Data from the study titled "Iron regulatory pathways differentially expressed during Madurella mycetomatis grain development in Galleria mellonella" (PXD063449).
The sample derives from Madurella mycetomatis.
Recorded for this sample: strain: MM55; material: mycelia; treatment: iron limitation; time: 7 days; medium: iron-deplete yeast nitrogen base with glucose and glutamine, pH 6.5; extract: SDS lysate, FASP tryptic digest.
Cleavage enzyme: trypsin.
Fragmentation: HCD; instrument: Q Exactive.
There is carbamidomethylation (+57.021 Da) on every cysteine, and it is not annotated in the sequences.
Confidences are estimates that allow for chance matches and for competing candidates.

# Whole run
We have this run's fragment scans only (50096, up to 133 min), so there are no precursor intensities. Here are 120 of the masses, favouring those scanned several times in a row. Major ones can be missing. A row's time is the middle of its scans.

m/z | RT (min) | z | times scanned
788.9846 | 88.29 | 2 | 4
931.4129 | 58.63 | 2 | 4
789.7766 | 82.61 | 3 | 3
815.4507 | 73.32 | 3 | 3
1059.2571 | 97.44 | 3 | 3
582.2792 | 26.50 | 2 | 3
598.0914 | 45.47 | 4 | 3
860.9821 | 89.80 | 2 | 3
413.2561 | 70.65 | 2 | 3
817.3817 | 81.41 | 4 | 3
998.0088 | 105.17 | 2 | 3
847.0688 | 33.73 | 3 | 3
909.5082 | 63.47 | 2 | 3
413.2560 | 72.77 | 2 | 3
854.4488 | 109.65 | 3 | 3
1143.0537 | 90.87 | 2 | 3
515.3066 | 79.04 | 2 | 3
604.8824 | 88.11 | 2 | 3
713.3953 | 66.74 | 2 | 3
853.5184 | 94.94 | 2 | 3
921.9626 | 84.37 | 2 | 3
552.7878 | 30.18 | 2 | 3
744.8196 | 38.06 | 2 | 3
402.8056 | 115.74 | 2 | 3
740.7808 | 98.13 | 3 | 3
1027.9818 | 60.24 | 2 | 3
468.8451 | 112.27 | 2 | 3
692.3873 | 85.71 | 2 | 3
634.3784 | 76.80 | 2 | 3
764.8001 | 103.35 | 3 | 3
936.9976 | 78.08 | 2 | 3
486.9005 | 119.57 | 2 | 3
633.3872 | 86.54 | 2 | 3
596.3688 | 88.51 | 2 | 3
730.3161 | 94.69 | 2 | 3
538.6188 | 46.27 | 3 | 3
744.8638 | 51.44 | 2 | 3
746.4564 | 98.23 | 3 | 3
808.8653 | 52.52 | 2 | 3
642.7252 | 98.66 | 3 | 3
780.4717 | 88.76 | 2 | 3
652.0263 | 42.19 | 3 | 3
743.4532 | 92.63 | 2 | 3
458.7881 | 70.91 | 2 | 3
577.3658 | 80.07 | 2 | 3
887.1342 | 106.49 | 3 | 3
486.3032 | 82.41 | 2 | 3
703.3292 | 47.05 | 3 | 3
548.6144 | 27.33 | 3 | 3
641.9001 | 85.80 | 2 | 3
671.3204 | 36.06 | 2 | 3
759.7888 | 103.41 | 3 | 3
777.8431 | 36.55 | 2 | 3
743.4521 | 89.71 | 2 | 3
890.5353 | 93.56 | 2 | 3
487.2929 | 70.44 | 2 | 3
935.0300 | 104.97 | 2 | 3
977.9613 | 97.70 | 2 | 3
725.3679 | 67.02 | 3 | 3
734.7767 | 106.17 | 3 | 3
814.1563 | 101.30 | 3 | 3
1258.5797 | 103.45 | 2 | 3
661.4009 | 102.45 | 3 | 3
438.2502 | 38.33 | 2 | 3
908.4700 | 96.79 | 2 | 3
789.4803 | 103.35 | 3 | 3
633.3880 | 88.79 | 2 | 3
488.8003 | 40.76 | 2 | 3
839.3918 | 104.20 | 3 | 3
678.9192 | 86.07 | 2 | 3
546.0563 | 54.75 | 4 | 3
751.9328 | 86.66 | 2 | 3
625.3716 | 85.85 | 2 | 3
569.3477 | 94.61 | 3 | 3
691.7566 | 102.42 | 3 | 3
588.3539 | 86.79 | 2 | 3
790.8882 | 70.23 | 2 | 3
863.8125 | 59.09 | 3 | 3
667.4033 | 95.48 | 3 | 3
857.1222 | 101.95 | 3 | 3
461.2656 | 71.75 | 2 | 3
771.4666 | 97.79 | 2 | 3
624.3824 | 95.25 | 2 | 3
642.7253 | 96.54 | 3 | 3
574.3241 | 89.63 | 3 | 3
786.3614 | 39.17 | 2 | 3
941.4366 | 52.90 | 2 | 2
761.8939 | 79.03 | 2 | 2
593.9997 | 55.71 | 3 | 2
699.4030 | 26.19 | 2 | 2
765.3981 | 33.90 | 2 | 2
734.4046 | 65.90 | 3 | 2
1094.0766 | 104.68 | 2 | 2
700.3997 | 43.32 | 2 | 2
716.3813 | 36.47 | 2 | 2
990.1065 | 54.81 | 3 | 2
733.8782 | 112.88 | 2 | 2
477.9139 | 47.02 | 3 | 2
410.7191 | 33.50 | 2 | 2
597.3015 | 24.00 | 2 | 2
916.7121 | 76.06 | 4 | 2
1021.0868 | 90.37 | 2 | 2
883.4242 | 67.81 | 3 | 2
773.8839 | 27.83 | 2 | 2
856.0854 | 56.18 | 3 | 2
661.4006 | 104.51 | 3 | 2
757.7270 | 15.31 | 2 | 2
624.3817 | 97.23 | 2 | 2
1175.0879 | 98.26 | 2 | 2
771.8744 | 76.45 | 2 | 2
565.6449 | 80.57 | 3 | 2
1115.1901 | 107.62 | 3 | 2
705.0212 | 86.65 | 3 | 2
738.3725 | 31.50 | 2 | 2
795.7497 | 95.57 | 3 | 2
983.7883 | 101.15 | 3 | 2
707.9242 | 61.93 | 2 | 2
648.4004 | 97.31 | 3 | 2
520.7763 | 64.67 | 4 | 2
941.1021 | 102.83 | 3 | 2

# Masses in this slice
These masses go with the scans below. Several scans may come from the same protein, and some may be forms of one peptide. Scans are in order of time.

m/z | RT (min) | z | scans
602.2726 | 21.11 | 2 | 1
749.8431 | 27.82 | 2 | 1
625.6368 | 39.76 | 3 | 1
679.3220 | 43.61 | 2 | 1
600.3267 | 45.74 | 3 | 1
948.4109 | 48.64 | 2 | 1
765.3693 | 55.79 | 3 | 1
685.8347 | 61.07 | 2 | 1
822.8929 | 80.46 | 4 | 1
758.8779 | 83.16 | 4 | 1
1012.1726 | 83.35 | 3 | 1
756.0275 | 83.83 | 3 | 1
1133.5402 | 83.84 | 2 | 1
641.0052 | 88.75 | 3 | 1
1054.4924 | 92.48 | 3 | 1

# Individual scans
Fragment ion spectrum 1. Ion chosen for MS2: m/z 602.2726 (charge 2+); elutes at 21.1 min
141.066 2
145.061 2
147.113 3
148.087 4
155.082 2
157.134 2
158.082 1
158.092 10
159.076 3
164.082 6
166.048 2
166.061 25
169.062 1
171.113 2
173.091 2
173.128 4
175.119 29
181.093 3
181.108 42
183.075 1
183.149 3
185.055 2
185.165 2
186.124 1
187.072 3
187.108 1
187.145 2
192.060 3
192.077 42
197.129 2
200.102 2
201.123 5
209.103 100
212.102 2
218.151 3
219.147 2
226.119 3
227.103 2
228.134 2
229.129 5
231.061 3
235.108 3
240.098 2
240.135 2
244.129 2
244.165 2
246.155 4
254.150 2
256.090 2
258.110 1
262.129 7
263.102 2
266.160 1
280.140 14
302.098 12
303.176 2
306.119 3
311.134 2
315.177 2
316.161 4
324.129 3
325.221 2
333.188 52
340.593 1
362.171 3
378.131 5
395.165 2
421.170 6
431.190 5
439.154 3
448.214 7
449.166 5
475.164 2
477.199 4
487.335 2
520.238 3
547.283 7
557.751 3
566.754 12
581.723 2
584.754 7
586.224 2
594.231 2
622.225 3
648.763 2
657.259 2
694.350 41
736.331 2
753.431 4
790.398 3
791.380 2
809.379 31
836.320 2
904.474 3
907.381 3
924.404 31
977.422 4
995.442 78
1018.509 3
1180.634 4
Ions assigned:
175.119 → y1 +R
246.155 → y2 +A
333.188 → y3 +S
448.214 → y4 +D
547.283 → y5 +V
694.350 → y6 +F
809.379 → y7 +D
924.404 → y8 +D
995.442 → y9 +A
566.754 → y10(2+) +H
209.103 → b2 +AH
280.140 → b3 +A
395.165 → b4 +D
657.259 → b6 +DF
158.092 → y1-17
229.129 → y2-17
315.177 → y3-18
316.161 → y3-17
431.190 → y4-17
907.381 → y8-17
977.422 → y9-18
557.751 → y10-18(2+)
262.129 → b3-18
181.108 → a2
141.066 → int(SA-18)
159.076 → int(SA)
187.072 → int(AD)
231.061 → int(DD)
235.108 → int(DF-28)
263.102 → int(DF)
302.098 → int(ADD)
324.129 → int(HAD)
362.171 → int(DFV)
378.131 → int(DDF)
439.154 → int(HADD)
449.166 → int(ADDF)
477.199 → int(DDFV)
Match: AHADDFVDSAR (0.99)

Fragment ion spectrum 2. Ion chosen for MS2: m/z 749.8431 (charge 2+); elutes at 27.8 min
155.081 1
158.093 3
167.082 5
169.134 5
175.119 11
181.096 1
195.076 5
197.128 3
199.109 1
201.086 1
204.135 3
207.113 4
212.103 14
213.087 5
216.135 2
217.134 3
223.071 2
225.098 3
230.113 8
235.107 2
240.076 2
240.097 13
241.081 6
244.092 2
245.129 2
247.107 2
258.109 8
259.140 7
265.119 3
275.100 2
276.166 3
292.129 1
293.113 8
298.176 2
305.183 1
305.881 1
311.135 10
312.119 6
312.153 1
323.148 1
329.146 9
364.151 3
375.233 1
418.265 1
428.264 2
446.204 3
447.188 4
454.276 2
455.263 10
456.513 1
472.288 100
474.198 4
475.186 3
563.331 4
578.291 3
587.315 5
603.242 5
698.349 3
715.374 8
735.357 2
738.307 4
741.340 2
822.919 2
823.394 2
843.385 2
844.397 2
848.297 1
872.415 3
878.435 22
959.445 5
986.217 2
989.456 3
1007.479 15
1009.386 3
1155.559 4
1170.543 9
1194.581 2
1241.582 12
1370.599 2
Ions assigned:
175.119 → y1 +R
276.166 → y2 +T
375.233 → y3 +V
472.288 → y4 +P
587.315 → y5 +D
715.374 → y6 +Q
878.435 → y7 +Y
1007.479 → y8 +E
1170.543 → y9 +Y
1241.582 → y10 +A
258.109 → b2 +QE
329.146 → b3 +A
158.093 → y1-17
259.140 → y2-17
454.276 → y4-18
455.263 → y4-17
698.349 → y6-17
240.097 → b2-18
241.081 → b2-17
311.135 → b3-18
312.119 → b3-17
474.198 → b4-18
475.186 → b4-17
603.242 → b5-18
1009.386 → b8-18
230.113 → a2
169.134 → int(PV-28)
197.128 → int(PV)
201.086 → int(EA)
207.113 → int(AY-28)
213.087 → int(DP)
235.107 → int(AY)
244.092 → int(QD)
265.119 → int(YE-28)
292.129 → int(YQ)
293.113 → int(YE)
298.176 → int(PVT)
312.153 → int(DPV)
364.151 → int(EAY)
Match: QEAYEYQDPVTR (0.99)

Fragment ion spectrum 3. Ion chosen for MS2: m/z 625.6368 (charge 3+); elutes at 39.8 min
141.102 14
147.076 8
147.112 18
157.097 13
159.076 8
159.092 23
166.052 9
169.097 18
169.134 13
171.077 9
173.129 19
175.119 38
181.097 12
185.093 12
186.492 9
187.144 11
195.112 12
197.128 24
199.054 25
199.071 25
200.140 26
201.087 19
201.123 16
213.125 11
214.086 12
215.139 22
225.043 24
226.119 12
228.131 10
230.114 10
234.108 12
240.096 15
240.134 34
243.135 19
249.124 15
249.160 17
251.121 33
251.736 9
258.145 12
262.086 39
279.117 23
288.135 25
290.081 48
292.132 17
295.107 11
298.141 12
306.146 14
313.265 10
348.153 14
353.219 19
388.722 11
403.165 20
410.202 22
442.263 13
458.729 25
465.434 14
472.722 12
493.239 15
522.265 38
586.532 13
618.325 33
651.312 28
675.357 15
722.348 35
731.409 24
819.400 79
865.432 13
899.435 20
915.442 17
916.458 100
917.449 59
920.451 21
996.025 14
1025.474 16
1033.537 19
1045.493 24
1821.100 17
Ions assigned:
175.119 → y1 +R
522.265 → y4 +FAE
651.312 → y5 +E
722.348 → y6 +A
819.400 → y7 +P
410.202 → y7(2+)
916.458 → y8 +P
458.729 → y8(2+)
1045.493 → y9 +E
290.081 → b2 +CE
403.165 → b3 +L
899.435 → y8-17
262.086 → a2
298.141 → int(PAE)
348.153 → int(AEF)
Match: CELEGLKEPPAEFAER (0.99)

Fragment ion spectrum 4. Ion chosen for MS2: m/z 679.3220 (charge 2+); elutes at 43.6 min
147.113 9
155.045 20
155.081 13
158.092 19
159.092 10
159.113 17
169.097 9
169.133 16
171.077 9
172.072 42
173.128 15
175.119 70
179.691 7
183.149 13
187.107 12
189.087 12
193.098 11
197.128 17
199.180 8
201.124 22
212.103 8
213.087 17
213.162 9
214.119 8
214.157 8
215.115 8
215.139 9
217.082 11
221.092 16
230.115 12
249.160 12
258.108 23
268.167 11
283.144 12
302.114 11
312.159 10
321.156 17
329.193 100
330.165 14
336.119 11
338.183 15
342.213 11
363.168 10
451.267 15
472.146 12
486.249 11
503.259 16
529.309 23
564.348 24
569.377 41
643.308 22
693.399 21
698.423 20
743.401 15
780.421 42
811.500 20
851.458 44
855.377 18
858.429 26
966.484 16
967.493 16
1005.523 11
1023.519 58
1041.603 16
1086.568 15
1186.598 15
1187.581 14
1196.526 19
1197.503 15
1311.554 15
Ions assigned:
175.119 → y1 +R
338.183 → y2 +Y
451.267 → y3 +L
564.348 → y4 +L
693.399 → y5 +E
780.421 → y6 +S
851.458 → y7 +A
966.484 → y8 +D
1023.519 → y9 +G
172.072 → b2 +GN
158.092 → y1-17
321.156 → y2-17
503.259 → y9-18(2+)
155.045 → b2-17
330.165 → int(SEL)
336.119 → int(YGD)
967.493 → y8 iso1
Match: GNYGDASELLYR (0.99)

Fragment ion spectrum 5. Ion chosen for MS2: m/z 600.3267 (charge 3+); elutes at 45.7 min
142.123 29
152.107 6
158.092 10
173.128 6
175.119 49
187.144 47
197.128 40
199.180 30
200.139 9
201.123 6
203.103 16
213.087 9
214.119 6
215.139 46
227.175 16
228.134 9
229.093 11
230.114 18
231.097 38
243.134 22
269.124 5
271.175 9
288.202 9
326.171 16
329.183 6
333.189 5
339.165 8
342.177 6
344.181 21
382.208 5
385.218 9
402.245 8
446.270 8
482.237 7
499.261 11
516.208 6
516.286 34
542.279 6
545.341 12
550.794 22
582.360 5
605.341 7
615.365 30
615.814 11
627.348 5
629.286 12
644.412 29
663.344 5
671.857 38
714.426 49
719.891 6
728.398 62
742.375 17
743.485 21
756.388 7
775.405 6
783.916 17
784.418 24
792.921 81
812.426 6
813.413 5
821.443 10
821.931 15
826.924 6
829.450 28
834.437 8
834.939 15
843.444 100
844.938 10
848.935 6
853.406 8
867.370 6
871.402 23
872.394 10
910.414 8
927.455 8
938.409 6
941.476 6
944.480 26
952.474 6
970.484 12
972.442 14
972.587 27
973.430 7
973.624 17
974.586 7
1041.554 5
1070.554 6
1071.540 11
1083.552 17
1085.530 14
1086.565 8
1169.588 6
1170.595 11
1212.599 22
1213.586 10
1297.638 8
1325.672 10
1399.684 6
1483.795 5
Ions assigned:
175.119 → y1 +R
288.202 → y2 +L
402.245 → y3 +N
516.286 → y4 +N
714.426 → y6 +VV
829.450 → y7 +D
944.480 → y8 +D
550.794 → y9(2+) +R
671.857 → y11(2+) +LE
728.398 → y12(2+) +L
792.921 → y13(2+) +E
843.444 → y14(2+) +T
215.139 → b2 +IT
344.181 → b3 +E
756.388 → b13(2+)
158.092 → y1-17
271.175 → y2-17
385.218 → y3-17
499.261 → y4-17
812.426 → y7-17
927.455 → y8-17
1083.552 → y9-17
542.279 → y9-17(2+)
1212.599 → y10-17
1325.672 → y11-17
663.344 → y11-17(2+)
719.891 → y12-17(2+)
783.916 → y13-18(2+)
834.437 → y14-18(2+)
197.128 → b2-18
326.171 → b3-18
187.144 → a2
199.180 → int(LL-28)
200.139 → int(NL-28)
203.103 → int(TE-28)
213.087 → int(TE-18)
214.119 → int(VN)
227.175 → int(LL)
228.134 → int(NL)
229.093 → int(NN)
231.097 → int(TE)
243.134 → int(EL)
342.177 → int(NNL)
516.208 → int(ERDD)
784.418 → y13-18(2+) iso1
834.939 → y14-18(2+) iso1
Match: ITELLERDDVVNNLR (0.99)

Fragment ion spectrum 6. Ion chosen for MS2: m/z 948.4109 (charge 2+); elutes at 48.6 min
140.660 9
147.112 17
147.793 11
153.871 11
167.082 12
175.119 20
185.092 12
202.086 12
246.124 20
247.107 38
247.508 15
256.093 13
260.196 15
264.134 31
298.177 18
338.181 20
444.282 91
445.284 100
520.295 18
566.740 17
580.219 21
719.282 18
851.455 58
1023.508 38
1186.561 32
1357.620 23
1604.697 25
Compared with scan 4, this peptide measures about 538.18 Da heavier. The peaks in common include that scan's y1, y2, y7 and y9.
Ions assigned:
175.119 → y1 +R
338.181 → y2 +Y
851.455 → y7
1023.508 → y9 +GD
1186.561 → y10 +Y
1357.620 → y12 +GN
1604.697 → y14 +SC
264.134 → a2
Match: QYSCGNYGDASELLYR (0.90)

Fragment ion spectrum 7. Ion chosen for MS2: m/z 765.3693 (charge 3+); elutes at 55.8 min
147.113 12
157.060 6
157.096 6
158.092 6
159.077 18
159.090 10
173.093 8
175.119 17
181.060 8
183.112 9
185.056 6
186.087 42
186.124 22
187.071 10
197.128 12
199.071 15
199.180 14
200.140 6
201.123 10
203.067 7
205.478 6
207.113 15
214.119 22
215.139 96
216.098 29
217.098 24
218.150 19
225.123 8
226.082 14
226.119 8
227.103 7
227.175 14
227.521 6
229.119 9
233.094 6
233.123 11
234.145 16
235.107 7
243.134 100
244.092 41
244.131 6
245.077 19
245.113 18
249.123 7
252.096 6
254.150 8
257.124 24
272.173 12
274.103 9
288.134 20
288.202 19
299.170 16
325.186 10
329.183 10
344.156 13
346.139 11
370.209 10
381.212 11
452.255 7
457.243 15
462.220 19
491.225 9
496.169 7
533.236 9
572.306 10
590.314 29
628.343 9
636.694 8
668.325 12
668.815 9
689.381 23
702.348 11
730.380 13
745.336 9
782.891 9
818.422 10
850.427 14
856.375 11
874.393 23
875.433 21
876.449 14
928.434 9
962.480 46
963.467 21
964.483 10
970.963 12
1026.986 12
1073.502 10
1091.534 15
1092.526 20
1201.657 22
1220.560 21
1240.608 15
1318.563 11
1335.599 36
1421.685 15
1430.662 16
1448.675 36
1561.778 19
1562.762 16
Ions assigned:
147.113 → y1 +K
218.150 → y2 +A
462.220 → y4 +DE
590.314 → y5 +K
689.381 → y6 +V
818.422 → y7 +E
962.480 → y9 +SG
1220.560 → y11 +EE
1335.599 → y12 +D
1448.675 → y13 +L
243.134 → b2 +LE
200.140 → y2-18
201.123 → y2-17
329.183 → y3-18
572.306 → y5-18
1073.502 → y10-18
1318.563 → y12-17
1430.662 → y13-18
225.123 → b2-18
215.139 → a2
216.098 → int(SAG)
257.124 → int(AGQ)
274.103 → int(ESG)
299.170 → int(GQL)
344.156 → int(SAGQ)
370.209 → int(AGQL)
Match: LEFSAGQLLDEESGEVKDEAK (0.99)

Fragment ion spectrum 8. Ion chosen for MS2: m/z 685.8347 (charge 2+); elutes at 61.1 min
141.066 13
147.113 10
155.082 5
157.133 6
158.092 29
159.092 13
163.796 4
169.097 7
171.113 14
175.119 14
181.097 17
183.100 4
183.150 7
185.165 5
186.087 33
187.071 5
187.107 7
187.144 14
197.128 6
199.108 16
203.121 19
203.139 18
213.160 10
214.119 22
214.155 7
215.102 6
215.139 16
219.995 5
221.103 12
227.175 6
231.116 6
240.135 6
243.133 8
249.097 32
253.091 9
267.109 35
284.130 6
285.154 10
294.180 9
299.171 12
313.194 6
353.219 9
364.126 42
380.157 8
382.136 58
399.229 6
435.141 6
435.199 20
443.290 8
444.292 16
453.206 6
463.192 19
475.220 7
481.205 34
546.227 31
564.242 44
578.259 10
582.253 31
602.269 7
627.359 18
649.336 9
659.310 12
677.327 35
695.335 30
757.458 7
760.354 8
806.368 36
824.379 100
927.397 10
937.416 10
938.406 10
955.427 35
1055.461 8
Ions assigned:
203.139 → y2 +AL
267.109 → b2 +EH
382.136 → b3 +D
481.205 → b4 +V
582.253 → b5 +T
695.335 → b6 +I
824.379 → b7 +E
955.427 → b8 +M
299.171 → y3-18
659.310 → y6-17
249.097 → b2-18
364.126 → b3-18
463.192 → b4-18
564.242 → b5-18
806.368 → b7-18
937.416 → b8-18
677.327 → precursor-17(2+)
158.092 → int(NA-28)
186.087 → int(NA)
187.107 → int(DV-28)
187.144 → int(TI-28)
197.128 → int(TI-18)
203.121 → int(MV-28)
214.119 → int(VN)
215.102 → int(DV)
215.139 → int(TI)
231.116 → int(MV)
243.133 → int(IE)
253.091 → int(HD)
285.154 → int(VNA)
475.220 → int(TIEM)
Match: EHDVTIEMVNAL (0.99)

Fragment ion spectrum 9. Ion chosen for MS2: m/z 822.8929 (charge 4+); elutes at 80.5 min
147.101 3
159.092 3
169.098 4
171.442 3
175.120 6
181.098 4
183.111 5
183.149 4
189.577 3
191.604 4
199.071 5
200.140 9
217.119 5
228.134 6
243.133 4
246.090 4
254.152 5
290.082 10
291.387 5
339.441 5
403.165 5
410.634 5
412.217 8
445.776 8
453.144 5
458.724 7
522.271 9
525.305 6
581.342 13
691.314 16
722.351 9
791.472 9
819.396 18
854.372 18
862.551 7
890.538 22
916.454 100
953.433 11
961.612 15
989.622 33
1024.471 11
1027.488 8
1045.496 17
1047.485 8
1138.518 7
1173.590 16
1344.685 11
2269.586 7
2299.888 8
Relative to scan 3, the neutral mass is about 1413.65 Da heavier. Shared peaks include scan 3's y1, y4, y6, y7, y8, y8(2+) and y9.
Ions assigned:
175.120 → y1 +R
522.271 → y4 +FAE
722.351 → y6 +AE
819.396 → y7 +P
916.454 → y8 +P
458.724 → y8(2+)
1045.496 → y9 +E
1173.590 → y10 +K
691.314 → b6
854.372 → b7 +Y
953.433 → b8 +V
1024.471 → b9 +A
1138.518 → b10 +N
1027.488 → y9-18
169.098 → int(PA)
200.140 → int(NL-28)
228.134 → int(NL)
243.133 → int(EL)
246.090 → int(NM)
290.082 → int(CE)
403.165 → int(CEL)
453.144 → int(YCE)
Match: KTNMTDYVANLYCELEGLKEPPAEFAER (0.90)

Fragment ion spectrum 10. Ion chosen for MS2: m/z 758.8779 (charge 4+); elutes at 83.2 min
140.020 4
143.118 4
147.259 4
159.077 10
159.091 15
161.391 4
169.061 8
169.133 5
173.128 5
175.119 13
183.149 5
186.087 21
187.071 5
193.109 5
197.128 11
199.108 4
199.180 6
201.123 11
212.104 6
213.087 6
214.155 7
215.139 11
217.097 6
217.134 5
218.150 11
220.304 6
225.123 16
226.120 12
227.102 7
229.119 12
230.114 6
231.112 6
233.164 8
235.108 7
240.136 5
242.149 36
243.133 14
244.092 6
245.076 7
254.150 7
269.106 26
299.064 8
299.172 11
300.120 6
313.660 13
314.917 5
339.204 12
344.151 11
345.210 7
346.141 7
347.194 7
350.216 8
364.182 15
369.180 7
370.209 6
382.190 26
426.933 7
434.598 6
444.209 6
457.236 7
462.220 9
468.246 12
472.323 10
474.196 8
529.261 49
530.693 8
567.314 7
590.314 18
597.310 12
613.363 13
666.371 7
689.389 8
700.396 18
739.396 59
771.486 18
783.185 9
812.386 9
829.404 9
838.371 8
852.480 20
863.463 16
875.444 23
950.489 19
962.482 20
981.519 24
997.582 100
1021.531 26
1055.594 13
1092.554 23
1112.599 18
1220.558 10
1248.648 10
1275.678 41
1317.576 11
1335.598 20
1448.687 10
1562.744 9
Compared with scan 7, the neutral mass is about 738.40 Da heavier. The peaks in common include that scan's y2, y4, y5, y6, y9, y11, y12 and y13. Moved by the same mass: that scan's b2 to 981.519 (b8 here).
Ions assigned:
218.150 → y2 +AK
347.194 → y3 +E
462.220 → y4 +D
590.314 → y5 +K
689.389 → y6 +V
875.444 → y8 +GE
962.482 → y9 +S
1220.558 → y11 +EE
1335.598 → y12 +D
1448.687 → y13 +L
269.106 → b2 +HM
382.190 → b3 +I
529.261 → b4 +F
313.660 → b5(2+) +P
739.396 → b6 +L
370.209 → b6(2+)
852.480 → b7 +L
981.519 → b8 +E
201.123 → y2-17
444.209 → y4-18
1317.576 → y12-18
364.182 → b3-18
299.172 → int(GQL)
Match: HMIFPLLEFSAGQLLDEESGEVKDEAK (0.99)

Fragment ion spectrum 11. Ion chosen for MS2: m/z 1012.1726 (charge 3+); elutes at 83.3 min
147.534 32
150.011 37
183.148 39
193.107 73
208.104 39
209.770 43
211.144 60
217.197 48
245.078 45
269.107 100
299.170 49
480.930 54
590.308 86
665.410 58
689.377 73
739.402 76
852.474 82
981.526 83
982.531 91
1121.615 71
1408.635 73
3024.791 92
Ions assigned:
590.308 → y5
689.377 → y6 +V
269.107 → b2 +HM
739.402 → b6
852.474 → b7 +L
981.526 → b8 +E
299.170 → int(GQL)
982.531 → b8 iso1
Match: HMIFPLLEFSAGQLLDEESGEVKDEAK selected as M+2 (0.60)

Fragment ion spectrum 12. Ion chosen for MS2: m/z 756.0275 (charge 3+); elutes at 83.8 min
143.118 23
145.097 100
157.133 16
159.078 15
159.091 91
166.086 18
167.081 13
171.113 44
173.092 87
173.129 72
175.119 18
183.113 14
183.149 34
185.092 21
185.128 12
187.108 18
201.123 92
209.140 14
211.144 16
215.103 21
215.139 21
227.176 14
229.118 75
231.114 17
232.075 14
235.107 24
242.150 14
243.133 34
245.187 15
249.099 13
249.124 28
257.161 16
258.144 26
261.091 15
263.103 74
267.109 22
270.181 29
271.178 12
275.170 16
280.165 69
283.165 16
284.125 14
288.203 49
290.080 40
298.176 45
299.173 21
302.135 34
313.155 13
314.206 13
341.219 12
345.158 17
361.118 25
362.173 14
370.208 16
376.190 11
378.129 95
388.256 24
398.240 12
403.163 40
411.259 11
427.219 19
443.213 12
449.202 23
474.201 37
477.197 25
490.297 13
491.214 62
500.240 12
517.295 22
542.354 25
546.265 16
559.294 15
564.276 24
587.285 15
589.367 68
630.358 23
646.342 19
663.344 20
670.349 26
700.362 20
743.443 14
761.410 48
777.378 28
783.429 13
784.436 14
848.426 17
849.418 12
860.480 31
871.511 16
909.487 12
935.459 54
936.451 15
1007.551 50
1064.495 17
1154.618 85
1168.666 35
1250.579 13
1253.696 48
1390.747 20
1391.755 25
Ions assigned:
275.170 → y2 +QK
388.256 → y3 +L
517.295 → y4 +E
646.342 → y5 +E
777.378 → y6 +M
848.426 → y7 +A
935.459 → y8 +S
1064.495 → y9 +E
1250.579 → y10 +W
185.128 → b2 +LA
345.158 → b3 +C
474.201 → b4 +E
587.285 → b5 +I
700.362 → b6 +L
257.161 → y2-18
258.144 → y2-17
157.133 → a2
559.294 → a5
159.091 → imm(W)
Match: LACEILTTNWESAMEELQK (0.99)

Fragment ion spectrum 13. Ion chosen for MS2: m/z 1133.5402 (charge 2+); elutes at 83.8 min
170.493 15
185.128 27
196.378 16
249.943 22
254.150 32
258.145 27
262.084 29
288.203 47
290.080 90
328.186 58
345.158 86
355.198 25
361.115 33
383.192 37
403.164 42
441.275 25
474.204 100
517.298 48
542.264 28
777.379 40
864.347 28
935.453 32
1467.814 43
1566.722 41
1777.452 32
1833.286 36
Same neutral mass as scan 12, at another charge and at about the same time. Shared peaks include scan 12's b2, b3, b4, y4, y6 and y8.
Ions assigned:
517.298 → y4
777.379 → y6 +ME
935.453 → y8 +SA
1566.722 → y13
185.128 → b2 +LA
345.158 → b3 +C
474.204 → b4 +E
258.145 → y2-17
361.115 → int(ACE)
403.164 → int(CEI)
Match: LACEILTTNWESAMEELQK (0.90)

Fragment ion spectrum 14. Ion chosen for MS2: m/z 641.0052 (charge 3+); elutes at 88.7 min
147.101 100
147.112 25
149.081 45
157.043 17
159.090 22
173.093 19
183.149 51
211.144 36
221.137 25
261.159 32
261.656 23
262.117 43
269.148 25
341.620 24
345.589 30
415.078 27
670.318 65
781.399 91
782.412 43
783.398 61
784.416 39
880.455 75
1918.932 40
Ions assigned:
147.112 → y1 +K
670.318 → y5
783.398 → y6 +L
880.455 → y7 +P
173.093 → b2 +TA
781.399 → b7
159.090 → imm(W)
Match: TALTHWALFPLFNFDK (0.90)

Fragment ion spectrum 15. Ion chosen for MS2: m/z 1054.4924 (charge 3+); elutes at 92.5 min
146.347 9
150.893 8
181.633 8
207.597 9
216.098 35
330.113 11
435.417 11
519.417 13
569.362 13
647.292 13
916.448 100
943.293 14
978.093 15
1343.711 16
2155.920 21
Ions assigned:
916.448 → y8
1343.711 → y12
216.098 → b2 +TN
330.113 → b3-17
Match: TNMTDYVANLYCELEGLKEPPAEFAER selected as M+1 (0.60)

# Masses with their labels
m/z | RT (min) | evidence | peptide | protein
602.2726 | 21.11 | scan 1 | AHADDFVDSAR | INT6
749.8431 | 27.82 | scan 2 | QEAYEYQDPVTR | INT6
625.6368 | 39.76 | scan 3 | CELEGLKEPPAEFAER | INT6
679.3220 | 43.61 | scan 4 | GNYGDASELLYR | INT6
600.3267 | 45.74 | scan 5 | ITELLERDDVVNNLR | INT6
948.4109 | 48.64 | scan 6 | QYSCGNYGDASELLYR | INT6
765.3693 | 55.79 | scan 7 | LEFSAGQLLDEESGEVKDEAK | INT6
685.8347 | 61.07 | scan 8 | EHDVTIEMVNAL | INT6
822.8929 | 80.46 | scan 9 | KTNMTDYVANLYCELEGLKEPPAEFAER | INT6
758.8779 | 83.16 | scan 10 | HMIFPLLEFSAGQLLDEESGEVKDEAK | INT6
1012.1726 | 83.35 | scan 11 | HMIFPLLEFSAGQLLDEESGEVKDEAK selected as M+2 (uncertain) | INT6, if the peptide is right
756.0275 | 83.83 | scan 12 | LACEILTTNWESAMEELQK | INT6
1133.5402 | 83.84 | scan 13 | LACEILTTNWESAMEELQK | INT6
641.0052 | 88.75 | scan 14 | TALTHWALFPLFNFDK | INT6
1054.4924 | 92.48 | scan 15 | TNMTDYVANLYCELEGLKEPPAEFAER selected as M+1 (uncertain) | INT6, if the peptide is right

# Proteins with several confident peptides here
- Scans 1, 2, 3, 4, 5, 6, 7, 8, 9, 10, 12, 13 and 14: 12 peptides of Eukaryotic translation initiation factor 3 subunit E (INT6, A0A175VPK1). These scans cover residues 29-55, 69-96, 114-128, 141-152, 159-174, 193-211, 232-247, 306-317 and 350-360 of its 447 residues. Scans 11 and 15 may belong here too.